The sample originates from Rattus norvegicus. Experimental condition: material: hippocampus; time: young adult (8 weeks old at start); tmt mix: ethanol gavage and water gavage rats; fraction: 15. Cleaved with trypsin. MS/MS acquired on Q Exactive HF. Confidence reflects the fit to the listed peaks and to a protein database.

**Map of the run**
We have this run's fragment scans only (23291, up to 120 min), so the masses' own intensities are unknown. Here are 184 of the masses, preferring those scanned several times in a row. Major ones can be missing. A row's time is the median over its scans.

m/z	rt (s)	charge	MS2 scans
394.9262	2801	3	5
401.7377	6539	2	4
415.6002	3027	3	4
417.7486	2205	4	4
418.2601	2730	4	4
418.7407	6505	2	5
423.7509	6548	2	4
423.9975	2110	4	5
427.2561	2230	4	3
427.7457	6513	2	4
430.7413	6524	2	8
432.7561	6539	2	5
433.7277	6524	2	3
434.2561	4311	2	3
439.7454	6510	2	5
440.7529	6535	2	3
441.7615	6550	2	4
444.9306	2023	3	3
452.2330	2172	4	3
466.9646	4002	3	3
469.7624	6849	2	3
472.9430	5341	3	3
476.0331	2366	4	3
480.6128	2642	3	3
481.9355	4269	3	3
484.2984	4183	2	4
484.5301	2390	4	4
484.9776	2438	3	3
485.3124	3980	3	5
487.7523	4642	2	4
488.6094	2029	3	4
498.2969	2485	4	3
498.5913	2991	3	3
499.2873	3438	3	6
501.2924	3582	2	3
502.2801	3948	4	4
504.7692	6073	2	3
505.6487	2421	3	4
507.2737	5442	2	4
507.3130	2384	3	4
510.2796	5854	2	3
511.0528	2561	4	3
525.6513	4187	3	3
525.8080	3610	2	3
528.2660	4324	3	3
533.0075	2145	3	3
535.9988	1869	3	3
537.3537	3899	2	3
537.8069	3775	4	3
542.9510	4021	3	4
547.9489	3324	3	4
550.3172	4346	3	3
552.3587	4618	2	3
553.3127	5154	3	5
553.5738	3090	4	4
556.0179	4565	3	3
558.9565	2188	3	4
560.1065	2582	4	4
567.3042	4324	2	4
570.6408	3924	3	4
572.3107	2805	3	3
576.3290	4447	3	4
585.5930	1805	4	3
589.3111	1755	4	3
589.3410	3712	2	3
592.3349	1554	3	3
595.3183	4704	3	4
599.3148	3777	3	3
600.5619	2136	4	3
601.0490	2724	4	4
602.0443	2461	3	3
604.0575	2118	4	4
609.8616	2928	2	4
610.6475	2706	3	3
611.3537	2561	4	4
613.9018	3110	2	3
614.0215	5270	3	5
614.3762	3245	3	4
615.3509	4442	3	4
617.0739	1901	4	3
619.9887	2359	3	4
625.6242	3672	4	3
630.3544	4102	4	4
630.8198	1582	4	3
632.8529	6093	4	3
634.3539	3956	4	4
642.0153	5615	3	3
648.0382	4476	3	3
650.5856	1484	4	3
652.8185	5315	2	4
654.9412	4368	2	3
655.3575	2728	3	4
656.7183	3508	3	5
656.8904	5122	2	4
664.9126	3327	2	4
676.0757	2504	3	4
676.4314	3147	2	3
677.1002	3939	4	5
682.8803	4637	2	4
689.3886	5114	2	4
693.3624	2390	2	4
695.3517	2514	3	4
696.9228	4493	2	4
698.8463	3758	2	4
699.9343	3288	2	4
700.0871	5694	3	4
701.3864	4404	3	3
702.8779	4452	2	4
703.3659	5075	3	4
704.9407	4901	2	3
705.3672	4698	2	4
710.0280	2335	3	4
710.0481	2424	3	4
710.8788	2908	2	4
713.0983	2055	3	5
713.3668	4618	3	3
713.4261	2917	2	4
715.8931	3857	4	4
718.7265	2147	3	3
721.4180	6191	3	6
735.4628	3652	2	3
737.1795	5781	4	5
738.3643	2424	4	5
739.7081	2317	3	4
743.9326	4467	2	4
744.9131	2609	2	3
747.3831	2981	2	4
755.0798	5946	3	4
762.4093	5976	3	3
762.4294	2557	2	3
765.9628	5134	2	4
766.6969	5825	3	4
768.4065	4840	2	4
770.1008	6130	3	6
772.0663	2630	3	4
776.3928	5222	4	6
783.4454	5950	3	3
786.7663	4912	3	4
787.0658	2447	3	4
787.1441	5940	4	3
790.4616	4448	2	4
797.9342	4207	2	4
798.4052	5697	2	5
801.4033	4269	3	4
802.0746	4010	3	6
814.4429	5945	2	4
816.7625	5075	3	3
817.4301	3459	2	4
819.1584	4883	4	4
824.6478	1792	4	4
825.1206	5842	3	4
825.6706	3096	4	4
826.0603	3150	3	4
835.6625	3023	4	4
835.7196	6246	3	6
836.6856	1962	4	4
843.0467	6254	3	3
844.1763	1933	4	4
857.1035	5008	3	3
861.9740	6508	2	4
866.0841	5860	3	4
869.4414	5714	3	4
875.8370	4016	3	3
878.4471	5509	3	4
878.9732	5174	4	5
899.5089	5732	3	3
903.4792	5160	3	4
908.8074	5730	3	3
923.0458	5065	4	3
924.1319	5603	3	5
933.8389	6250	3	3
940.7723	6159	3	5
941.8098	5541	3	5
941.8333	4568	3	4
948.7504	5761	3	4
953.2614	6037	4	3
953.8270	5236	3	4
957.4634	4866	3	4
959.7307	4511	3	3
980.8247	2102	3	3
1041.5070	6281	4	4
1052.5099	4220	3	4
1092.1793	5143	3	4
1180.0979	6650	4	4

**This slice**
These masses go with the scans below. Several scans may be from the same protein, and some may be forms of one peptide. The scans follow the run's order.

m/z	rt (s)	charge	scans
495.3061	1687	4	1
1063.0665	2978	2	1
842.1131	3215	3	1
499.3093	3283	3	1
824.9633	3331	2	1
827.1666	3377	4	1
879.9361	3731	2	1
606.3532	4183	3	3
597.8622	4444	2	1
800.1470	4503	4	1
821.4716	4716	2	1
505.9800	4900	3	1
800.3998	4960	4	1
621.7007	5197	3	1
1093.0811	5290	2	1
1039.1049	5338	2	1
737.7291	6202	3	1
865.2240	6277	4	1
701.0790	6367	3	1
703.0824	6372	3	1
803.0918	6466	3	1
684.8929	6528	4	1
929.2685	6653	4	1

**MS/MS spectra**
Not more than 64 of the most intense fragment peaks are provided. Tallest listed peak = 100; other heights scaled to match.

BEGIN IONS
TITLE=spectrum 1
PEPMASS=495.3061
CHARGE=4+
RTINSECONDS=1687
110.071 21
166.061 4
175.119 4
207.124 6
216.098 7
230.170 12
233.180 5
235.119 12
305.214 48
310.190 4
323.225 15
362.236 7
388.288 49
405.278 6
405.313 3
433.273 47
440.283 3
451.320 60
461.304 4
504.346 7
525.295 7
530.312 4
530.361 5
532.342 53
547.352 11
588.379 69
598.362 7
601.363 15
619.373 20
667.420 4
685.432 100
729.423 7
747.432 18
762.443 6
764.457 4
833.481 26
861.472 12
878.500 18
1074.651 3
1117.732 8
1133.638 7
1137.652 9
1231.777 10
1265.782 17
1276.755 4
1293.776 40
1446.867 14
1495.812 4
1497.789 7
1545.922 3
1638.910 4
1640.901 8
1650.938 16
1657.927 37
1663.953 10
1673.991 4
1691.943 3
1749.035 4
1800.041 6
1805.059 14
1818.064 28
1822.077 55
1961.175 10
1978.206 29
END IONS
Putative peptide: [+304.2071]-GAVSQNK[+304.2071]PHK[+304.2071]
Estimated confidence: secure
Explained peaks: 451.32 -> y1, 588.38 -> y2, 685.43 -> y3, 1117.73 -> y4, 1231.78 -> y5, 1446.87 -> y7, 1545.92 -> y8, 362.24 -> b1, 433.27 -> b2, 532.34 -> b3, 619.37 -> b4, 747.43 -> b5, 861.47 -> b6, 1293.78 -> b7, 667.42 -> y3-H2O, 601.36 -> b4-H2O, 729.42 -> b5-H2O, 1276.76 -> b7-NH3, 405.28 -> a2, 504.35 -> a3, 833.48 -> a6, 1265.78 -> a7, 1978.21 -> precursor, 207.12 -> internal PH-CO, 216.10 -> internal SQ, 235.12 -> internal PH, 530.36 -> internal K[+304.2071]P, 547.35 -> internal NK[+304.2071], 762.44 -> internal SQNK[+304.2071], 110.07 -> H immonium, 305.21 -> tag ion

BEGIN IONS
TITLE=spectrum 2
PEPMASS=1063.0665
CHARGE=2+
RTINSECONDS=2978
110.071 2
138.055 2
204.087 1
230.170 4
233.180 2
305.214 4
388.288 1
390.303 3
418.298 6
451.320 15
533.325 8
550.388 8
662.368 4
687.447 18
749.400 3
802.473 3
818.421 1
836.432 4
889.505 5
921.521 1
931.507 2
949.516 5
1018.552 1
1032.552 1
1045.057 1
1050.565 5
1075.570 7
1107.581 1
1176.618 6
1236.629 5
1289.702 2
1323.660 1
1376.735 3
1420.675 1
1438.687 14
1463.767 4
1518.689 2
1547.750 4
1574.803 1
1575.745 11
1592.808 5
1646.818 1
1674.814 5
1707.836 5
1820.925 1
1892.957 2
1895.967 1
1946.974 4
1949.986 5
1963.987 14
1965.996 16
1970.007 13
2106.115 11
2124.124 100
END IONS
Putative peptide: [+304.2071]-IDESSLTGESDHVK[+304.2071]
Estimated confidence: secure
Explained peaks: 451.32 -> y1, 550.39 -> y2, 687.45 -> y3, 802.47 -> y4, 889.51 -> y5, 1018.55 -> y6, 1075.57 -> y7, 1176.62 -> y8, 1289.70 -> y9, 1376.74 -> y10, 1463.77 -> y11, 1592.81 -> y12, 1707.84 -> y13, 418.30 -> b1, 533.33 -> b2, 662.37 -> b3, 749.40 -> b4, 836.43 -> b5, 949.52 -> b6, 1050.57 -> b7, 1107.58 -> b8, 1236.63 -> b9, 1323.66 -> b10, 1438.69 -> b11, 1575.75 -> b12, 1674.81 -> b13, 1574.80 -> y12-H2O, 818.42 -> b5-H2O, 931.51 -> b6-H2O, 1032.55 -> b7-H2O, 1420.68 -> b11-H2O, 390.30 -> a1, 921.52 -> a6, 1547.75 -> a12, 1646.82 -> a13, 110.07 -> H immonium, 305.21 -> tag ion

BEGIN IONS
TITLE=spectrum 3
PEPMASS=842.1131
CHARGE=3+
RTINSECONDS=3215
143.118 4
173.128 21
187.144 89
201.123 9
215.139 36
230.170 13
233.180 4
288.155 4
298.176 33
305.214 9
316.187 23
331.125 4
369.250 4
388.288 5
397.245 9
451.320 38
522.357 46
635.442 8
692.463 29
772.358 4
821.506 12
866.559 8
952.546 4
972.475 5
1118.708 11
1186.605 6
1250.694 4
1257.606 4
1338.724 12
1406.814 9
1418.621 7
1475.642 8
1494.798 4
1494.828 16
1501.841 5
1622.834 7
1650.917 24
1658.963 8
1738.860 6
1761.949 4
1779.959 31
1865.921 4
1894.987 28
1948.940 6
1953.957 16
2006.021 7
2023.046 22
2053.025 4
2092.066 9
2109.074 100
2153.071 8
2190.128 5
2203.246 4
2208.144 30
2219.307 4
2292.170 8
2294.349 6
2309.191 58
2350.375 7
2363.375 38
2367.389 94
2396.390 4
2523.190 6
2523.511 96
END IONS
Putative peptide: TITVSQDEGVRPSTTMEGLAK[+304.2071]
Estimated confidence: secure
Explained peaks: 451.32 -> y1, 522.36 -> y2, 635.44 -> y3, 692.46 -> y4, 821.51 -> y5, 952.55 -> y6, 1338.72 -> y10, 1494.83 -> y11, 1650.92 -> y13, 1779.96 -> y14, 1894.99 -> y15, 2023.05 -> y16, 215.14 -> b2, 316.19 -> b3, 1186.61 -> b11, 1761.95 -> y14-H2O, 2006.02 -> y16-NH3, 2092.07 -> y17-H2O, 2292.17 -> y19-H2O, 298.18 -> b3-H2O, 397.25 -> b4-H2O, 187.14 -> a2, 173.13 -> internal TV-CO, 201.12 -> internal TV, 288.16 -> internal TVS, 331.13 -> internal SQD, 305.21 -> tag ion

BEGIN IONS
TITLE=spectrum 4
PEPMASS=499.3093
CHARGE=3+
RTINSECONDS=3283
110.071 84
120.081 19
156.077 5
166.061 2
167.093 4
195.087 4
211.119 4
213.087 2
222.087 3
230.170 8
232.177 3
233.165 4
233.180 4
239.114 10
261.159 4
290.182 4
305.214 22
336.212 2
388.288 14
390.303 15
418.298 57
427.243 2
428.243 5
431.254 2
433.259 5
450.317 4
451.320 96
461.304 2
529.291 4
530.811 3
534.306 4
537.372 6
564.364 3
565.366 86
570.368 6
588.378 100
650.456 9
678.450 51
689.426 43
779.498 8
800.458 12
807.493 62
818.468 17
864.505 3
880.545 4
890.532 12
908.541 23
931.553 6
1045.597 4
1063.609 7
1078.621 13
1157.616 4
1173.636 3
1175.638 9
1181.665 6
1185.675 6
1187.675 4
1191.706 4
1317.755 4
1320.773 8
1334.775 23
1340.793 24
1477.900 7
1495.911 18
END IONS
Putative peptide: [+304.2071]-IFLETHK[+304.2071]
Estimated confidence: secure
Explained peaks: 451.32 -> y1, 588.38 -> y2, 689.43 -> y3, 818.47 -> y4, 931.55 -> y5, 1078.62 -> y6, 418.30 -> b1, 565.37 -> b2, 678.45 -> b3, 807.49 -> b4, 908.54 -> b5, 1045.60 -> b6, 570.37 -> y2-H2O, 336.21 -> y3-H2O^2, 800.46 -> y4-H2O, 530.81 -> y6-H2O^2, 890.53 -> b5-H2O, 390.30 -> a1, 537.37 -> a2, 650.46 -> a3, 779.50 -> a4, 880.55 -> a5, 1495.91 -> precursor, 211.12 -> internal TH-CO, 233.17 -> internal FL-CO, 239.11 -> internal TH, 261.16 -> internal FL, 110.07 -> H immonium, 120.08 -> F immonium, 305.21 -> tag ion

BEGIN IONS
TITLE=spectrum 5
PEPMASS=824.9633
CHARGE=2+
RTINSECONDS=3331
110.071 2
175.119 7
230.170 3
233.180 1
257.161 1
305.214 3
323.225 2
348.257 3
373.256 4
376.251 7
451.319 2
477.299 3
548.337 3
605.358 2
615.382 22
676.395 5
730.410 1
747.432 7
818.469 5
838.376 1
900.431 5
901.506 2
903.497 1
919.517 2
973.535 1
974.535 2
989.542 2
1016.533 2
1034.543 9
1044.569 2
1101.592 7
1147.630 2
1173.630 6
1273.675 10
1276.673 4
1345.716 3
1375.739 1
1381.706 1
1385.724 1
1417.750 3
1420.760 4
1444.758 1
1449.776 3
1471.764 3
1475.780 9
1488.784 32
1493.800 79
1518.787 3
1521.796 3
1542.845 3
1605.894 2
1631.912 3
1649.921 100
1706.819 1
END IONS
Putative peptide: [+304.2071]-ATAGAAATDLEVVR
Estimated confidence: secure
Explained peaks: 175.12 -> y1, 373.26 -> y3, 615.38 -> y5, 730.41 -> y6, 973.54 -> y9, 1044.57 -> y10, 1101.59 -> y11, 1273.68 -> y13, 376.25 -> b1, 477.30 -> b2, 548.34 -> b3, 605.36 -> b4, 676.40 -> b5, 747.43 -> b6, 818.47 -> b7, 919.52 -> b8, 1034.54 -> b9, 1147.63 -> b10, 1276.67 -> b11, 1375.74 -> b12, 257.16 -> y2-NH3, 901.51 -> b8-H2O, 1016.53 -> b9-H2O, 348.26 -> a1, 305.21 -> tag ion

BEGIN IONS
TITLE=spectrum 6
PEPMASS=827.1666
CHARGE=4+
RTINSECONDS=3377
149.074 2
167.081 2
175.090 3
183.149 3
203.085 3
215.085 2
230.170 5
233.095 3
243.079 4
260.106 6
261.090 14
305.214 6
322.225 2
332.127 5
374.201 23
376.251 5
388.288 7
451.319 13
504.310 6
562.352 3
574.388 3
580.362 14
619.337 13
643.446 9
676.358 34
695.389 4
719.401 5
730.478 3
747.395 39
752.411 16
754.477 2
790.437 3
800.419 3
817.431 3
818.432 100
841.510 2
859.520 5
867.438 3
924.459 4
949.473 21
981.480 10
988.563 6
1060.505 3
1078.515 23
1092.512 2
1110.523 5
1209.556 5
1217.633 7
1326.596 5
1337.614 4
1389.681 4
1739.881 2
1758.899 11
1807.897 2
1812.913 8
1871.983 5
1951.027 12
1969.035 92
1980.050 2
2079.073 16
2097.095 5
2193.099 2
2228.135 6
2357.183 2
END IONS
Putative peptide: [+304.2071]-AQDGAAMEMQPLK[+304.2071]SEEGGDGDEK[+304.2071]
Estimated confidence: secure
Explained peaks: 451.32 -> y1, 580.36 -> y2, 695.39 -> y3, 752.41 -> y4, 867.44 -> y5, 924.46 -> y6, 981.48 -> y7, 1110.52 -> y8, 1326.60 -> y10, 1758.90 -> y11, 1871.98 -> y12, 1969.04 -> y13, 2097.10 -> y14, 2228.14 -> y15, 2357.18 -> y16, 376.25 -> b1, 504.31 -> b2, 619.34 -> b3, 676.36 -> b4, 747.40 -> b5, 818.43 -> b6, 949.47 -> b7, 1078.52 -> b8, 1209.56 -> b9, 1337.61 -> b10, 1980.05 -> b13, 562.35 -> y2-H2O, 1092.51 -> y8-H2O, 1951.03 -> y13-H2O, 2079.07 -> y14-H2O, 800.42 -> b6-H2O, 1060.51 -> b8-H2O, 719.40 -> a5, 790.44 -> a6, 175.09 -> internal AM-CO, 203.09 -> internal AM, 233.10 -> internal ME-CO, 243.08 -> internal ME-H2O, 260.11 -> internal MQ, 261.09 -> internal ME, 332.13 -> internal AME, 643.45 -> internal PLK[+304.2071], 730.48 -> internal PLK[+304.2071]S, 859.52 -> internal PLK[+304.2071]SE, 988.56 -> internal PLK[+304.2071]SEE, 305.21 -> tag ion

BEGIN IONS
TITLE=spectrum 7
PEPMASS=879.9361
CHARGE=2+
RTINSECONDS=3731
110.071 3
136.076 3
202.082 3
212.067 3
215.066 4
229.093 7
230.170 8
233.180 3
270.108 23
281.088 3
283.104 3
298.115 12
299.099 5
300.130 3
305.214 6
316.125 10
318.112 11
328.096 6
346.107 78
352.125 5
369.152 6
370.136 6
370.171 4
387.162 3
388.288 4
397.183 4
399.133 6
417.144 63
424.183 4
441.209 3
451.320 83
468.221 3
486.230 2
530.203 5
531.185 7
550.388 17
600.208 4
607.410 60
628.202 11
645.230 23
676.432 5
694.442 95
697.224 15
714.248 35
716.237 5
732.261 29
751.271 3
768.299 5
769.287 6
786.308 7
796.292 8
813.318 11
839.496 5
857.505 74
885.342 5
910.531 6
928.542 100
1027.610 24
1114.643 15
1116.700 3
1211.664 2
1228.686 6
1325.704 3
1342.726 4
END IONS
Putative peptide: [+42.0106]-GDMANNSVAYSGVK[+304.2071]
Estimated confidence: secure
Explained peaks: 451.32 -> y1, 550.39 -> y2, 607.41 -> y3, 694.44 -> y4, 857.51 -> y5, 928.54 -> y6, 1027.61 -> y7, 1114.64 -> y8, 1228.69 -> y9, 1342.73 -> y10, 215.07 -> b2, 346.11 -> b3, 417.14 -> b4, 531.19 -> b5, 645.23 -> b6, 732.26 -> b7, 676.43 -> y4-H2O, 839.50 -> y5-H2O, 910.53 -> y6-H2O, 1211.66 -> y9-NH3, 1325.70 -> y10-NH3, 328.10 -> b3-H2O, 399.13 -> b4-H2O, 628.20 -> b6-NH3, 714.25 -> b7-H2O, 813.32 -> b8-H2O, 885.34 -> b9-NH3, 318.11 -> a3, 202.08 -> internal NS, 229.09 -> internal NN, 298.12 -> internal NNS-H2O, 300.13 -> internal ANN, 316.13 -> internal NNS, 387.16 -> internal ANNS, 136.08 -> Y immonium, 305.21 -> tag ion

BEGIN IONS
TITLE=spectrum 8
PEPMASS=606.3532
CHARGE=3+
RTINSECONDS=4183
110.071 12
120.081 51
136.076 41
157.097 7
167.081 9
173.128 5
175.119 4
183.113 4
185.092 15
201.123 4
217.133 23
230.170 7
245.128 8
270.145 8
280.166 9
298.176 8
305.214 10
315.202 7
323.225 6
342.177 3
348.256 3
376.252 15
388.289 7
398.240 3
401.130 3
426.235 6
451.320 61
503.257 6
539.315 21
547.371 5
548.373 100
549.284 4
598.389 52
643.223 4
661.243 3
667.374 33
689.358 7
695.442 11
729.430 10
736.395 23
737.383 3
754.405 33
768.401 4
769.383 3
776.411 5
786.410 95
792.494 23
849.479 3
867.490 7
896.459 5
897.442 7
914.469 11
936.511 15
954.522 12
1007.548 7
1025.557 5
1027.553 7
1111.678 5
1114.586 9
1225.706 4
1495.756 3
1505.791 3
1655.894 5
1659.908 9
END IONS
Putative peptide: [+304.2071]-AYQSLSAPFPK[+304.2071]
Estimated confidence: secure
Explained peaks: 451.32 -> y1, 548.37 -> y2, 695.44 -> y3, 792.49 -> y4, 376.25 -> b1, 539.32 -> b2, 667.37 -> b3, 754.41 -> b4, 867.49 -> b5, 954.52 -> b6, 1025.56 -> b7, 736.40 -> b4-H2O, 737.38 -> b4-NH3, 849.48 -> b5-H2O, 936.51 -> b6-H2O, 1007.55 -> b7-H2O, 348.26 -> a1, 173.13 -> internal SL-CO, 183.11 -> internal SL-H2O, 201.12 -> internal SL, 217.13 -> internal PF-CO, 245.13 -> internal PF, 120.08 -> F immonium, 136.08 -> Y immonium, 305.21 -> tag ion

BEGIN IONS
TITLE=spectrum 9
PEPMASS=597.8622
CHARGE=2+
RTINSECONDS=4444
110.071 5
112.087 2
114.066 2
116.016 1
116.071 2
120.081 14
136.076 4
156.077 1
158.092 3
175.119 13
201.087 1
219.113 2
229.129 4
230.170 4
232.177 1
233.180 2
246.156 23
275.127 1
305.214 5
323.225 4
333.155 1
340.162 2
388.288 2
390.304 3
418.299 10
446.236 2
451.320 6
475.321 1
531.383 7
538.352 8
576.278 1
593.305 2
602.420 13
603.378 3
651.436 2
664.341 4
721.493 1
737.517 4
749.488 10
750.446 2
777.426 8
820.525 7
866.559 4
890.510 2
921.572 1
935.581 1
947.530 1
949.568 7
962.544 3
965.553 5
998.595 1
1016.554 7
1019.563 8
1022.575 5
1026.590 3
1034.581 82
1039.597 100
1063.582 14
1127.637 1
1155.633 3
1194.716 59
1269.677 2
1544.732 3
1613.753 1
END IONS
Putative peptide: [+304.2071]-LLAFAEAR
Estimated confidence: secure
Explained peaks: 175.12 -> y1, 246.16 -> y2, 446.24 -> y4, 593.31 -> y5, 664.34 -> y6, 777.43 -> y7, 418.30 -> b1, 531.38 -> b2, 602.42 -> b3, 749.49 -> b4, 820.53 -> b5, 949.57 -> b6, 158.09 -> y1-NH3, 229.13 -> y2-NH3, 576.28 -> y5-NH3, 390.30 -> a1, 721.49 -> a4, 921.57 -> a6, 1194.72 -> precursor, 112.09 -> R-NH3 immonium, 120.08 -> F immonium, 305.21 -> tag ion

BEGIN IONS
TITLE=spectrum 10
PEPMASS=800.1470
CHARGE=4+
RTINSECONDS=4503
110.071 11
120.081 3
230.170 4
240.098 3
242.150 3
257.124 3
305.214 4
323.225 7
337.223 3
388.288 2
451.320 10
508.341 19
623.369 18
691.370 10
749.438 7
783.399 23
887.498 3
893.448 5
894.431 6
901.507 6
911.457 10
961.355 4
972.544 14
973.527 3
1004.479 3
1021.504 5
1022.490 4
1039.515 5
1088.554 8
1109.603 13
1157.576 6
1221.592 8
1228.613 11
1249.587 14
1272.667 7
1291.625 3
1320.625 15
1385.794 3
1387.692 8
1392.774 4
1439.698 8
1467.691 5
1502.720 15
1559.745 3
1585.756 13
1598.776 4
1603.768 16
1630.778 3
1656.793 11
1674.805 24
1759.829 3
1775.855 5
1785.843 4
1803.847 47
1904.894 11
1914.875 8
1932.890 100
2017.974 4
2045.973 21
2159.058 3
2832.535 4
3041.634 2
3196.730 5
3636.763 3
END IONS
Putative peptide: [+304.2071]-NASNPLAHYDDTAEEILQQC[+57.0215]DGK[+304.2071]
Estimated confidence: secure
Explained peaks: 451.32 -> y1, 508.34 -> y2, 623.37 -> y3, 783.40 -> y4, 911.46 -> y5, 1039.52 -> y6, 691.37 -> b4, 901.51 -> b6, 972.54 -> b7, 1109.60 -> b8, 1272.67 -> b9, 1387.69 -> b10, 1502.72 -> b11, 1603.77 -> b12, 1674.81 -> b13, 1803.85 -> b14, 1932.89 -> b15, 2045.97 -> b16, 2159.06 -> b17, 893.45 -> y5-H2O, 894.43 -> y5-NH3, 1021.50 -> y6-H2O, 1022.49 -> y6-NH3, 1585.76 -> b12-H2O, 1656.79 -> b13-H2O, 1785.84 -> b14-H2O, 1914.88 -> b15-H2O, 1775.86 -> a14, 1904.89 -> a15, 2017.97 -> a16, 242.15 -> internal LQ, 257.12 -> internal QQ, 110.07 -> H immonium, 305.21 -> tag ion

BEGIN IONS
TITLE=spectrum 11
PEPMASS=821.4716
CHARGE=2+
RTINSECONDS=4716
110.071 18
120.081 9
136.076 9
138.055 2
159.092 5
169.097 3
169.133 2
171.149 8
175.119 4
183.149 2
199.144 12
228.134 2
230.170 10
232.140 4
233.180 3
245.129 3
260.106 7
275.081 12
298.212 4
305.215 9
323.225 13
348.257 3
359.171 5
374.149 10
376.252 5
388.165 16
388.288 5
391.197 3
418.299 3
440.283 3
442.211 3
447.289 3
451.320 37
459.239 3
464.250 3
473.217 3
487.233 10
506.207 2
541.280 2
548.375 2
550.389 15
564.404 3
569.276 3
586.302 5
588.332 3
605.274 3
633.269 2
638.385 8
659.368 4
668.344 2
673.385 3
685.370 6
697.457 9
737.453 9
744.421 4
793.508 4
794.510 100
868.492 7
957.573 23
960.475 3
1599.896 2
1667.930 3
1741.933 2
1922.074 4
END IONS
Putative peptide: VVVC[+57.0215]NLYPFVK[+304.2071]
Estimated confidence: secure
Explained peaks: 451.32 -> y1, 550.39 -> y2, 697.46 -> y3, 794.51 -> y4, 957.57 -> y5, 199.14 -> b2, 298.21 -> b3, 685.37 -> b6, 668.34 -> b6-NH3, 171.15 -> a2, 228.13 -> internal NL, 245.13 -> internal PF, 260.11 -> internal VC[+57.0215], 275.08 -> internal C[+57.0215]N, 374.15 -> internal VC[+57.0215]N, 388.17 -> internal C[+57.0215]NL, 391.20 -> internal NLY, 473.22 -> internal VVC[+57.0215]N, 487.23 -> internal VC[+57.0215]NL, 120.08 -> F immonium, 136.08 -> Y immonium, 305.22 -> tag ion

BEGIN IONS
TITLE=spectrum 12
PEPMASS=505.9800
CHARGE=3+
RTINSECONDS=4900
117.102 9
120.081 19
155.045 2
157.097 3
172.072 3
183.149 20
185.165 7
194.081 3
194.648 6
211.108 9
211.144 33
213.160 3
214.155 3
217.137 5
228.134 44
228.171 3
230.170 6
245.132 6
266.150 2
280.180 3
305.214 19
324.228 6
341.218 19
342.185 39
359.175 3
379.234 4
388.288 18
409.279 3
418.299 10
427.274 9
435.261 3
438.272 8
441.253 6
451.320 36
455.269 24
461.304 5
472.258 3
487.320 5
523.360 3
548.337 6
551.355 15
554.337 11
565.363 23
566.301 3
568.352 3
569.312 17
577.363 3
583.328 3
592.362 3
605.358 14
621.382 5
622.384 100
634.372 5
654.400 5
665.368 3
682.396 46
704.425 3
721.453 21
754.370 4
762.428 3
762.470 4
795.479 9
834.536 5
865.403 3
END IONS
Putative peptide: VQIPIMLVGNK[+304.2071]
Estimated confidence: secure
Explained peaks: 451.32 -> y1, 565.36 -> y2, 622.38 -> y3, 721.45 -> y4, 834.54 -> y5, 228.13 -> b2, 341.22 -> b3, 438.27 -> b4, 551.36 -> b5, 682.40 -> b6, 795.48 -> b7, 548.34 -> y2-NH3, 605.36 -> y3-NH3, 704.43 -> y4-NH3, 211.11 -> b2-NH3, 665.37 -> b6-NH3, 523.36 -> a5, 654.40 -> a6, 157.10 -> internal VG, 172.07 -> internal GN, 183.15 -> internal IP-CO, 185.17 -> internal LV-CO, 211.14 -> internal IP, 213.16 -> internal LV, 217.14 -> internal IM-CO, 245.13 -> internal IM, 324.23 -> internal IPI, 342.19 -> internal PIM, 455.27 -> internal IPIM, 554.34 -> internal PIMLV, 305.21 -> tag ion

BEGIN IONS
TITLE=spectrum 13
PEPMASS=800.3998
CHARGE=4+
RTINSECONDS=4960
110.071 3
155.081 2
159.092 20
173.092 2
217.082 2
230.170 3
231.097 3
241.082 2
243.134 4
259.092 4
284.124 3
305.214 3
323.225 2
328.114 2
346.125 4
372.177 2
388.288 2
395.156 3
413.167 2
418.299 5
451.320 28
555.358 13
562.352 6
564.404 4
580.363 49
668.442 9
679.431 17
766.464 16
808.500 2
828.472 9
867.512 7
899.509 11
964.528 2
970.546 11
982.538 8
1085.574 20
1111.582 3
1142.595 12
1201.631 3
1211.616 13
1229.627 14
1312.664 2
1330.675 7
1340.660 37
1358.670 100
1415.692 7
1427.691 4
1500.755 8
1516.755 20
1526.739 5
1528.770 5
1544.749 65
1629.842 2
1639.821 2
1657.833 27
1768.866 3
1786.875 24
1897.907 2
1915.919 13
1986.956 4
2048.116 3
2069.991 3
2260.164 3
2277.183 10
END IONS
Putative peptide: [+304.2071]-LHIC[+57.0215]AADGSEWLEEATEDTSVEK[+304.2071]
Estimated confidence: secure
Explained peaks: 451.32 -> y1, 580.36 -> y2, 679.43 -> y3, 766.46 -> y4, 867.51 -> y5, 982.54 -> y6, 1111.58 -> y7, 418.30 -> b1, 555.36 -> b2, 668.44 -> b3, 828.47 -> b4, 899.51 -> b5, 970.55 -> b6, 1085.57 -> b7, 1142.60 -> b8, 1229.63 -> b9, 1358.67 -> b10, 1544.75 -> b11, 1657.83 -> b12, 1786.88 -> b13, 1915.92 -> b14, 1986.96 -> b15, 562.35 -> y2-H2O, 964.53 -> y6-H2O, 1211.62 -> b9-H2O, 1340.66 -> b10-H2O, 1526.74 -> b11-H2O, 1639.82 -> b12-H2O, 1768.87 -> b13-H2O, 1897.91 -> b14-H2O, 2069.99 -> b16-H2O, 1201.63 -> a9, 1330.68 -> a10, 1516.76 -> a11, 1629.84 -> a12, 155.08 -> internal AT-H2O, 173.09 -> internal AT, 217.08 -> internal SE, 231.10 -> internal TE, 241.08 -> internal EE-H2O, 243.13 -> internal LE, 259.09 -> internal EE, 328.11 -> internal TED-H2O, 346.13 -> internal TED, 372.18 -> internal LEE, 110.07 -> H immonium, 159.09 -> W immonium, 305.21 -> tag ion

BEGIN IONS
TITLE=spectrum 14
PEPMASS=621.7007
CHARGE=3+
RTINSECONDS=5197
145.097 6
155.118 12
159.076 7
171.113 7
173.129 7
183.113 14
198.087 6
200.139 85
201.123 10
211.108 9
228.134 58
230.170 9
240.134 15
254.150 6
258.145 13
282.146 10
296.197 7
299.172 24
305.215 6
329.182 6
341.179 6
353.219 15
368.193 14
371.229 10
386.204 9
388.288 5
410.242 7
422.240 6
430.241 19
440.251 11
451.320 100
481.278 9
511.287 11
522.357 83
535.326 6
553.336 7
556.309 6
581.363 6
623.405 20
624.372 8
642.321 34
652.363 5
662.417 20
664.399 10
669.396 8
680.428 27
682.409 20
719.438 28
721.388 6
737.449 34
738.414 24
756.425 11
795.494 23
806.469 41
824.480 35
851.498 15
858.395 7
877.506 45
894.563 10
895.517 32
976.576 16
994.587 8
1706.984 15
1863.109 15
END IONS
Putative peptide: NLASLGLSLVASGGTAK[+304.2071]
Estimated confidence: secure
Explained peaks: 451.32 -> y1, 522.36 -> y2, 623.41 -> y3, 680.43 -> y4, 737.45 -> y5, 824.48 -> y6, 895.52 -> y7, 994.59 -> y8, 228.13 -> b2, 299.17 -> b3, 386.20 -> b4, 556.31 -> b6, 669.40 -> b7, 756.43 -> b8, 662.42 -> y4-H2O, 719.44 -> y5-H2O, 806.47 -> y6-H2O, 877.51 -> y7-H2O, 976.58 -> y8-H2O, 211.11 -> b2-NH3, 282.15 -> b3-NH3, 368.19 -> b4-H2O, 481.28 -> b5-H2O, 652.36 -> b7-NH3, 738.41 -> b8-H2O, 851.50 -> b9-H2O, 200.14 -> a2, 159.08 -> internal AS, 171.11 -> internal LG, 173.13 -> internal SL-CO, 183.11 -> internal SL-H2O, 201.12 -> internal SL, 240.13 -> internal SLG-H2O, 258.15 -> internal SLG, 329.18 -> internal ASLG, 371.23 -> internal SLGL, 305.22 -> tag ion

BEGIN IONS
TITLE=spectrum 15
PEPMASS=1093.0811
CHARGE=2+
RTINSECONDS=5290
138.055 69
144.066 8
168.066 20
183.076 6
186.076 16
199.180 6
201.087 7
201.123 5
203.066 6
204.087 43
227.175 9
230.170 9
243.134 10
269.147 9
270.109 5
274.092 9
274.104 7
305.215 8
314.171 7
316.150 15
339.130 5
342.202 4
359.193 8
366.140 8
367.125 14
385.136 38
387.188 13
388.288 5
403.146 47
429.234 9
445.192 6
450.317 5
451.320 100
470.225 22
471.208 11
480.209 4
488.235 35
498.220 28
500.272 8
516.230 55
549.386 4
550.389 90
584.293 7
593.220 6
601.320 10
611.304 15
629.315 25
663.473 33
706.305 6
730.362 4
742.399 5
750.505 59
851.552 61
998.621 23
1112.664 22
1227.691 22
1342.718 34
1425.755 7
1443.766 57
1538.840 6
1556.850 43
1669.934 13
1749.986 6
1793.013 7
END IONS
Putative peptide: EASDIILTDDNFTSIVK[+304.2071]
Estimated confidence: secure
Explained peaks: 451.32 -> y1, 550.39 -> y2, 663.47 -> y3, 750.51 -> y4, 851.55 -> y5, 998.62 -> y6, 1112.66 -> y7, 1227.69 -> y8, 1342.72 -> y9, 1443.77 -> y10, 1556.85 -> y11, 1669.93 -> y12, 201.09 -> b2, 403.15 -> b4, 516.23 -> b5, 629.32 -> b6, 742.40 -> b7, 1425.76 -> y10-H2O, 1538.84 -> y11-H2O, 183.08 -> b2-H2O, 270.11 -> b3-H2O, 385.14 -> b4-H2O, 498.22 -> b5-H2O, 611.30 -> b6-H2O, 488.24 -> a5, 601.32 -> a6, 199.18 -> internal II-CO, 201.12 -> internal SI, 203.07 -> internal SD, 227.18 -> internal II, 274.10 -> internal ASD, 316.15 -> internal SDI, 342.20 -> internal DII, 387.19 -> internal ASDI, 429.23 -> internal SDII, 445.19 -> internal LTDD, 305.22 -> tag ion

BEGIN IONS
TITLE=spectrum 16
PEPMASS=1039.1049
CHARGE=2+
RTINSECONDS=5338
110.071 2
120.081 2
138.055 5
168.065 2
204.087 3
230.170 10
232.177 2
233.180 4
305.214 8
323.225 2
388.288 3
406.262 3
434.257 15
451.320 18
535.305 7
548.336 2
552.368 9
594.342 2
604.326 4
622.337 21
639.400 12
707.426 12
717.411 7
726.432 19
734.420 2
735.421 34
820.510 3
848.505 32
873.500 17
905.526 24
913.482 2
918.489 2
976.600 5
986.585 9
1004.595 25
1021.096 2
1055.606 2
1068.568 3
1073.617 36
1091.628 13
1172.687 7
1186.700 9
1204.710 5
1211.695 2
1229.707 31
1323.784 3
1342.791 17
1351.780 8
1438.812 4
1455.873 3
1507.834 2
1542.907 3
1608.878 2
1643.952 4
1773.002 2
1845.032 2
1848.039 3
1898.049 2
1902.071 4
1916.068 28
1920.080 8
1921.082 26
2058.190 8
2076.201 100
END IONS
Putative peptide: [+304.2071]-ETSIIGVSLFSSTK[+304.2071]
Estimated confidence: secure
Explained peaks: 451.32 -> y1, 552.37 -> y2, 639.40 -> y3, 726.43 -> y4, 873.50 -> y5, 986.59 -> y6, 1073.62 -> y7, 1172.69 -> y8, 1229.71 -> y9, 1342.79 -> y10, 1455.87 -> y11, 1542.91 -> y12, 1643.95 -> y13, 434.26 -> b1, 535.31 -> b2, 622.34 -> b3, 735.42 -> b4, 848.51 -> b5, 905.53 -> b6, 1004.60 -> b7, 1091.63 -> b8, 1204.71 -> b9, 1351.78 -> b10, 1438.81 -> b11, 1055.61 -> y7-H2O, 1211.70 -> y9-H2O, 604.33 -> b3-H2O, 717.41 -> b4-H2O, 1186.70 -> b9-H2O, 1507.83 -> b12-H2O, 1608.88 -> b13-H2O, 406.26 -> a1, 594.34 -> a3, 707.43 -> a4, 820.51 -> a5, 976.60 -> a7, 1323.78 -> a10, 120.08 -> F immonium, 305.21 -> tag ion

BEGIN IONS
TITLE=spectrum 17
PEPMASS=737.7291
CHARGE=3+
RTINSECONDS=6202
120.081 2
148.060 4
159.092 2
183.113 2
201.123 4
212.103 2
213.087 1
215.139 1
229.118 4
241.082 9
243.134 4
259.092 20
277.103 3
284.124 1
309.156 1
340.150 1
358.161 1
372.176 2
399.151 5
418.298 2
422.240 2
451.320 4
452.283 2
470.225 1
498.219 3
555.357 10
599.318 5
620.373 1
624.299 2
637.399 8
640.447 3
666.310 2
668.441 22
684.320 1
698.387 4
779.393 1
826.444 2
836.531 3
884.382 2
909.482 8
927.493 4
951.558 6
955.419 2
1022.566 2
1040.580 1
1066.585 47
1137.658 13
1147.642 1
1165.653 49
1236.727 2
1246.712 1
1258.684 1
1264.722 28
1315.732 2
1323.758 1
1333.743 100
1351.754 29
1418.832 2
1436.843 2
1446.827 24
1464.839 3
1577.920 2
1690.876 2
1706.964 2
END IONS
Putative peptide: [+304.2071]-LHLPADDVVSIIEEVEE
Estimated confidence: secure
Explained peaks: 148.06 -> y1, 277.10 -> y2, 418.30 -> b1, 555.36 -> b2, 668.44 -> b3, 836.53 -> b5, 951.56 -> b6, 1066.59 -> b7, 1165.65 -> b8, 1264.72 -> b9, 1351.75 -> b10, 1464.84 -> b11, 1577.92 -> b12, 1706.96 -> b13, 259.09 -> y2-H2O, 358.16 -> y3-H2O, 1147.64 -> b8-H2O, 1246.71 -> b9-H2O, 1333.74 -> b10-H2O, 1446.83 -> b11-H2O, 640.45 -> a3, 1137.66 -> a8, 1236.73 -> a9, 1323.76 -> a10, 1436.84 -> a11, 183.11 -> internal SI-H2O, 201.12 -> internal SI, 215.14 -> internal IE-CO, 229.12 -> internal EV, 243.13 -> internal IE, 284.12 -> internal PAD, 372.18 -> internal IEE, 399.15 -> internal PADD, 498.22 -> internal PADDV

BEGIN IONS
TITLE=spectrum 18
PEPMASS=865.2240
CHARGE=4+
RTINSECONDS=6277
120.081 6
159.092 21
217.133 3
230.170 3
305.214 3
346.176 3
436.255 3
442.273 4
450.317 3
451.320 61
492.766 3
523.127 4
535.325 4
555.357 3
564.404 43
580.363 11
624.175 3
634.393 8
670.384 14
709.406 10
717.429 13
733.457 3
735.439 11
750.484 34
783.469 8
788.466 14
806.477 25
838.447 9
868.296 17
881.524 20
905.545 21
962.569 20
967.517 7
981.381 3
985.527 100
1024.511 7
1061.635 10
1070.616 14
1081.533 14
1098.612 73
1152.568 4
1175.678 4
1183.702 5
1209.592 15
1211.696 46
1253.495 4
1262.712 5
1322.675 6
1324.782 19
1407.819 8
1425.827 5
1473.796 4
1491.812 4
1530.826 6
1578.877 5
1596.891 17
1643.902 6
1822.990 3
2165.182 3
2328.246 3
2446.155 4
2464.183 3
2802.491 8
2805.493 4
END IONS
Putative peptide: [+304.2071]-MVVTAVGVNSQTGIIFTLLGAGGEEEEK[+304.2071]
Estimated confidence: secure
Explained peaks: 451.32 -> y1, 580.36 -> y2, 709.41 -> y3, 838.45 -> y4, 1024.51 -> y6, 1081.53 -> y7, 1152.57 -> y8, 1209.59 -> y9, 1322.68 -> y10, 436.26 -> b1, 535.33 -> b2, 634.39 -> b3, 735.44 -> b4, 806.48 -> b5, 905.55 -> b6, 962.57 -> b7, 1061.64 -> b8, 1175.68 -> b9, 1262.71 -> b10, 1491.81 -> b12, 717.43 -> b4-H2O, 788.47 -> b5-H2O, 1473.80 -> b12-H2O, 1530.83 -> b13-H2O, 1643.90 -> b14-H2O, 120.08 -> F immonium, 305.21 -> tag ion
Likely interfering peptide: [+304.2071]-HLDLSDLILTGNPFTC[+57.0215]SC[+57.0215]DIMWLK[+304.2071] [z=4] - 555.36 -> b2, 564.40 -> y2, 670.38 -> b3, 750.48 -> y3, 783.47 -> b4, 881.52 -> y4, 985.53 -> b6, 1098.61 -> b7, 1211.70 -> b8, 1324.78 -> b9, 1425.83 -> b10, 1596.89 -> b12, 2464.18 -> b19

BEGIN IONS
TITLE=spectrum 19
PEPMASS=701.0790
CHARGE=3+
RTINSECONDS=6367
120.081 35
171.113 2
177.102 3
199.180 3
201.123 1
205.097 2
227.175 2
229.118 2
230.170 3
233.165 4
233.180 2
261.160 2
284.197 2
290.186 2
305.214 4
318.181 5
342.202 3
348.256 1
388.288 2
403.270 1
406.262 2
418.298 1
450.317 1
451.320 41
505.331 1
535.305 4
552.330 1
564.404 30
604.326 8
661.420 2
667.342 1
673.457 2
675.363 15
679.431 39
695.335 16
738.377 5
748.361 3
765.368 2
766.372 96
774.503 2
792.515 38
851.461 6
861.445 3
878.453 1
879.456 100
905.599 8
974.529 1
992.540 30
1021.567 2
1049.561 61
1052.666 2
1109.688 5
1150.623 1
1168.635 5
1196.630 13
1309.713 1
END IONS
Putative peptide: [+304.2071]-TEC[+57.0215]ALLGFLLDLK[+304.2071]
Estimated confidence: uncertain
Other possibilities: [+304.2071]-TEC[+57.0215]ALLGFILDLK[+304.2071] (uncertain)
I/L variants: identical fragment masses.
Explained peaks (first sequence): 451.32 -> y1, 564.40 -> y2, 679.43 -> y3, 792.52 -> y4, 905.60 -> y5, 1052.67 -> y6, 1109.69 -> y7, 406.26 -> b1, 535.31 -> b2, 695.34 -> b3, 766.37 -> b4, 879.46 -> b5, 992.54 -> b6, 1049.56 -> b7, 1196.63 -> b8, 1309.71 -> b9, 661.42 -> y3-H2O, 774.50 -> y4-H2O, 748.36 -> b4-H2O, 861.45 -> b5-H2O, 974.53 -> b6-H2O, 667.34 -> a3, 738.38 -> a4, 851.46 -> a5, 1021.57 -> a7, 1168.64 -> a8, 171.11 -> internal LG, 177.10 -> internal GF-CO, 199.18 -> internal LL-CO, 201.12 -> internal LD-CO, 205.10 -> internal GF, 227.18 -> internal LL, 229.12 -> internal LD, 233.17 -> internal FL-CO, 261.16 -> internal FL, 284.20 -> internal LLG, 318.18 -> internal LGF, 342.20 -> internal LLD, 120.08 -> F immonium, 305.21 -> tag ion

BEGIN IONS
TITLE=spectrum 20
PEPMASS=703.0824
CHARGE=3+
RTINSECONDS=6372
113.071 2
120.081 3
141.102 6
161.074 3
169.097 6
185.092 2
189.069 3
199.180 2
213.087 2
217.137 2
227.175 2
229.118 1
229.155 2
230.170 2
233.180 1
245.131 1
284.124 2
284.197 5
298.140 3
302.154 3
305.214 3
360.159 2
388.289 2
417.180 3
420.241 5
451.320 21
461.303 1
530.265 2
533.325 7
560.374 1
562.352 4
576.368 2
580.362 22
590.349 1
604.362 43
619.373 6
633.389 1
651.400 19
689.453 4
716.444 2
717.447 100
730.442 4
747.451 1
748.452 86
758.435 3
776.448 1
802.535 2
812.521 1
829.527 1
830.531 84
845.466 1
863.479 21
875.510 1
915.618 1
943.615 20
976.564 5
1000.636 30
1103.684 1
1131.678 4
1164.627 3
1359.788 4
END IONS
Putative peptide: [+304.2071]-DLAILLGMLDPAEK[+304.2071]
Estimated confidence: secure
Explained peaks: 451.32 -> y1, 580.36 -> y2, 651.40 -> y3, 748.45 -> y4, 863.48 -> y5, 976.56 -> y6, 1164.63 -> y8, 420.24 -> b1, 533.33 -> b2, 604.36 -> b3, 717.45 -> b4, 830.53 -> b5, 943.62 -> b6, 1000.64 -> b7, 1131.68 -> b8, 1359.79 -> b10, 562.35 -> y2-H2O, 633.39 -> y3-H2O, 730.44 -> y4-H2O, 845.47 -> y5-H2O, 812.52 -> b5-H2O, 576.37 -> a3, 689.45 -> a4, 802.54 -> a5, 915.62 -> a6, 1103.68 -> a8, 141.10 -> internal PA-CO, 161.07 -> internal GM-CO, 169.10 -> internal PA, 185.09 -> internal DP-CO, 189.07 -> internal GM, 199.18 -> internal IL-CO, 213.09 -> internal DP, 217.14 -> internal ML-CO, 227.18 -> internal IL, 229.12 -> internal LD, 245.13 -> internal ML, 284.12 -> internal DPA, 284.20 -> internal LLG, 298.14 -> internal PAE, 302.15 -> internal LGM, 360.16 -> internal MLD, 417.18 -> internal GMLD, 305.21 -> tag ion

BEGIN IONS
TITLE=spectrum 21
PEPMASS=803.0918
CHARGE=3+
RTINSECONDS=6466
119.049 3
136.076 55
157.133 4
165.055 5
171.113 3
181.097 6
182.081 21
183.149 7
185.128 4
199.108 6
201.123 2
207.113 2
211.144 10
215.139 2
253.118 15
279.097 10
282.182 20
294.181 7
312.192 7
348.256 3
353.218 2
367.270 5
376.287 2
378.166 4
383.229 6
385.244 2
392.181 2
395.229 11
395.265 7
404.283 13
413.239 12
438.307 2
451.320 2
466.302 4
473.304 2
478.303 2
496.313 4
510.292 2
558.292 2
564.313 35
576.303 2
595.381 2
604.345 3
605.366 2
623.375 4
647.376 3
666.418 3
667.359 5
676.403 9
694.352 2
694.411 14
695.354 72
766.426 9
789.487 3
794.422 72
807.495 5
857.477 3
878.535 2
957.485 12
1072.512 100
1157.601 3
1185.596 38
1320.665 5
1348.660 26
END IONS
Putative peptide: [+304.2071]-VC[+57.0215]MVYDLYPTLTPLAIAY
Estimated confidence: secure
Explained peaks: 182.08 -> y1, 253.12 -> y2, 647.38 -> y6, 404.28 -> b1, 564.31 -> b2, 695.35 -> b3, 794.42 -> b4, 957.49 -> b5, 1072.51 -> b6, 1185.60 -> b7, 1348.66 -> b8, 376.29 -> a1, 667.36 -> a3, 766.43 -> a4, 1157.60 -> a7, 1320.67 -> a8, 157.13 -> internal LA-CO, 171.11 -> internal PT-CO, 181.10 -> internal PT-H2O, 183.15 -> internal PL-CO, 185.13 -> internal LA, 199.11 -> internal PT, 211.14 -> internal PL, 215.14 -> internal TL, 279.10 -> internal YD, 282.18 -> internal PLA, 294.18 -> internal PTL-H2O, 312.19 -> internal PTL, 378.17 -> internal VYD, 383.23 -> internal TPLA, 392.18 -> internal YDL, 395.27 -> internal PLAI, 413.24 -> internal PTLT, 466.30 -> internal PLAIA, 510.29 -> internal PTLTP, 623.38 -> internal PTLTPL, 136.08 -> Y immonium

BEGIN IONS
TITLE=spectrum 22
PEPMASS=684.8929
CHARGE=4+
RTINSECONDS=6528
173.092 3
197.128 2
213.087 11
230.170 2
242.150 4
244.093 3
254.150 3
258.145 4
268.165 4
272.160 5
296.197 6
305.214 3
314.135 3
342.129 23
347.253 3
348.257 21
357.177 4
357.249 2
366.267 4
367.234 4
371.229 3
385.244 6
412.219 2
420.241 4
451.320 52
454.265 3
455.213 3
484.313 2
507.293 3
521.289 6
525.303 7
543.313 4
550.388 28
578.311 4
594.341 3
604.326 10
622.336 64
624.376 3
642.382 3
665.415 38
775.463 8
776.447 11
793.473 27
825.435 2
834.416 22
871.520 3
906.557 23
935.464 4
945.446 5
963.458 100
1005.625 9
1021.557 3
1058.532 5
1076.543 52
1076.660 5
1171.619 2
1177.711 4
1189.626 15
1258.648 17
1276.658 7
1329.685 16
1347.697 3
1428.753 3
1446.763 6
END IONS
Putative peptide: [+304.2071]-DTTPDELLSAVLTAVLQDVK[+304.2071]
Estimated confidence: secure
Explained peaks: 451.32 -> y1, 550.39 -> y2, 665.42 -> y3, 793.47 -> y4, 906.56 -> y5, 1005.63 -> y6, 1076.66 -> y7, 1177.71 -> y8, 420.24 -> b1, 521.29 -> b2, 622.34 -> b3, 834.42 -> b5, 963.46 -> b6, 1076.54 -> b7, 1189.63 -> b8, 1276.66 -> b9, 1347.70 -> b10, 1446.76 -> b11, 775.46 -> y4-H2O, 776.45 -> y4-NH3, 604.33 -> b3-H2O, 945.45 -> b6-H2O, 1058.53 -> b7-H2O, 1171.62 -> b8-H2O, 1258.65 -> b9-H2O, 1329.69 -> b10-H2O, 1428.75 -> b11-H2O, 594.34 -> a3, 935.46 -> a6, 173.09 -> internal TA, 213.09 -> internal PD, 242.15 -> internal LQ, 244.09 -> internal QD, 254.15 -> internal LSA-H2O, 258.15 -> internal SAV, 272.16 -> internal LSA, 314.14 -> internal TPD, 342.13 -> internal PDE, 357.18 -> internal LQD, 371.23 -> internal LSAV, 385.24 -> internal LLSA, 455.21 -> internal PDEL, 305.21 -> tag ion

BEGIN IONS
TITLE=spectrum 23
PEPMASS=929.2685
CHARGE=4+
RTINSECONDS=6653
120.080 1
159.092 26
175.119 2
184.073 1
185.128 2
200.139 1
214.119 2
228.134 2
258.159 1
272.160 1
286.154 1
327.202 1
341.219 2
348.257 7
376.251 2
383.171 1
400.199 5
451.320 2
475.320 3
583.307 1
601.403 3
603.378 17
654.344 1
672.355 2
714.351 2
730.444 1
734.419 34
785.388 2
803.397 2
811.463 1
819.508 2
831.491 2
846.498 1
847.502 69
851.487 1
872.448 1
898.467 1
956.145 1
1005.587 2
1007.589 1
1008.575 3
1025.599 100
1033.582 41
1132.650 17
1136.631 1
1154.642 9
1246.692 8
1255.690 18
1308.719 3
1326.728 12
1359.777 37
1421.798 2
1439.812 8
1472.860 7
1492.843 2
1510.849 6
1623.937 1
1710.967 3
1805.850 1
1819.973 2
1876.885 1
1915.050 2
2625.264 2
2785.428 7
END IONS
Putative peptide: [+304.2071]-AVQMLWVNLIMDTLASLALATEPPTESLLLR
Estimated confidence: secure
Explained peaks: 175.12 -> y1, 601.40 -> y5, 730.44 -> y6, 831.49 -> y7, 1025.60 -> y9, 1154.64 -> y10, 1255.69 -> y11, 1326.73 -> y12, 1439.81 -> y13, 1510.85 -> y14, 1623.94 -> y15, 1710.97 -> y16, 376.25 -> b1, 475.32 -> b2, 603.38 -> b3, 734.42 -> b4, 847.50 -> b5, 1033.58 -> b6, 1132.65 -> b7, 1246.69 -> b8, 1359.78 -> b9, 1472.86 -> b10, 1819.97 -> b13, 1007.59 -> y9-H2O, 1008.58 -> y9-NH3, 1136.63 -> y10-H2O, 1308.72 -> y12-H2O, 1421.80 -> y13-H2O, 1492.84 -> y14-H2O, 1915.05 -> b14-H2O, 348.26 -> a1, 819.51 -> a5, 1005.59 -> a6, 185.13 -> internal LA, 200.14 -> internal VQ-CO, 214.12 -> internal VN, 228.13 -> internal VQ, 258.16 -> internal WV-CO, 272.16 -> internal LAS, 286.15 -> internal WV, 327.20 -> internal VNL, 341.22 -> internal NLI, 400.20 -> internal WVN, 159.09 -> W immonium

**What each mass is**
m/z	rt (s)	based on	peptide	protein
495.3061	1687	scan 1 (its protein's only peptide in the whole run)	[+304.2071]-GAVSQNK[+304.2071]PHK[+304.2071]	Eloa (rests on one peptide)
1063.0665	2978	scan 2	[+304.2071]-IDESSLTGESDHVK[+304.2071]	Atp2b1 (or a close relative)
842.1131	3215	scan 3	TITVSQDEGVRPSTTMEGLAK[+304.2071]	Acaa1a (or a close relative)
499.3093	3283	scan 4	[+304.2071]-IFLETHK[+304.2071]	Pigs
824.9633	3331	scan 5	[+304.2071]-ATAGAAATDLEVVR	Pigs
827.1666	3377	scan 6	[+304.2071]-AQDGAAMEMQPLK[+304.2071]SEEGGDGDEK[+304.2071]	Atp2b1
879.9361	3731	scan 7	[+42.0106]-GDMANNSVAYSGVK[+304.2071]	Atp2b1
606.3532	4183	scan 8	[+304.2071]-AYQSLSAPFPK[+304.2071]	Vgf
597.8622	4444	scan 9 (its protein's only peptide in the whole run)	[+304.2071]-LLAFAEAR	Neu1 (rests on one peptide)
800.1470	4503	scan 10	[+304.2071]-NASNPLAHYDDTAEEILQQC[+57.0215]DGK[+304.2071]	Cbs
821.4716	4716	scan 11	VVVC[+57.0215]NLYPFVK[+304.2071]	Atic
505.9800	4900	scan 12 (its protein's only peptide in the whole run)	VQIPIMLVGNK[+304.2071]	Rheb (rests on one peptide)
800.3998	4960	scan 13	[+304.2071]-LHIC[+57.0215]AADGSEWLEEATEDTSVEK[+304.2071]	Ubac1
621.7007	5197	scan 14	NLASLGLSLVASGGTAK[+304.2071]	Atic
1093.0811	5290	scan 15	EASDIILTDDNFTSIVK[+304.2071]	Atp2b1 (or a close relative)
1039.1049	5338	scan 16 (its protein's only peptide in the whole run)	[+304.2071]-ETSIIGVSLFSSTK[+304.2071]	Cryz (rests on one peptide)
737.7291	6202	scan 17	[+304.2071]-LHLPADDVVSIIEEVEE	Vgf
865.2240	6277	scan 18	[+304.2071]-MVVTAVGVNSQTGIIFTLLGAGGEEEEK[+304.2071]	Atp2b1 (or a close relative)
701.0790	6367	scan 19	[+304.2071]-TEC[+57.0215]ALLGFLLDLK[+304.2071] (I or L uncertain)	Atp2b1 (or a close relative)
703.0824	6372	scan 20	[+304.2071]-DLAILLGMLDPAEK[+304.2071]	Prdx6
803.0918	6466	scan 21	[+304.2071]-VC[+57.0215]MVYDLYPTLTPLAIAY	Atic
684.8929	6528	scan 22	[+304.2071]-DTTPDELLSAVLTAVLQDVK[+304.2071]	Acaa1a (or a close relative)
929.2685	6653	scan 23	[+304.2071]-AVQMLWVNLIMDTLASLALATEPPTESLLLR	Atp2b1

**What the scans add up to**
- Scans 2, 6, 7, 15, 18, 19 and 23: 7 peptides of Plasma membrane calcium-transporting ATPase 1 (Atp2b1, P11505). These scans cover residues 2-15, 238-251, 273-300, 325-347, 545-557, 824-840 and 884-914 of its 1220 residues. 4 of the peptides could also come from a close relative.
- Scans 3 and 22: 2 peptides of 3-ketoacyl-CoA thiolase A, peroxisomal (Acaa1a, P21775). These scans cover residues 68-87 and 249-269 of its 434 residues. Each could also come from a close relative.
- Scans 4 and 5: 2 peptides of GPI-anchor transamidase component PIGS (Pigs, Q5XI31). These scans cover residues 2-15 and 540-546 of its 555 residues.
- Scans 8 and 17: 2 peptides of Neurosecretory protein VGF (Vgf, P20156). These scans cover residues 271-281 and 466-482 of its 617 residues.
- Scans 11, 14 and 21: 3 peptides of Bifunctional purine biosynthesis protein ATIC (Atic, O35567). These scans cover residues 23-39, 98-108 and 286-303 of its 592 residues.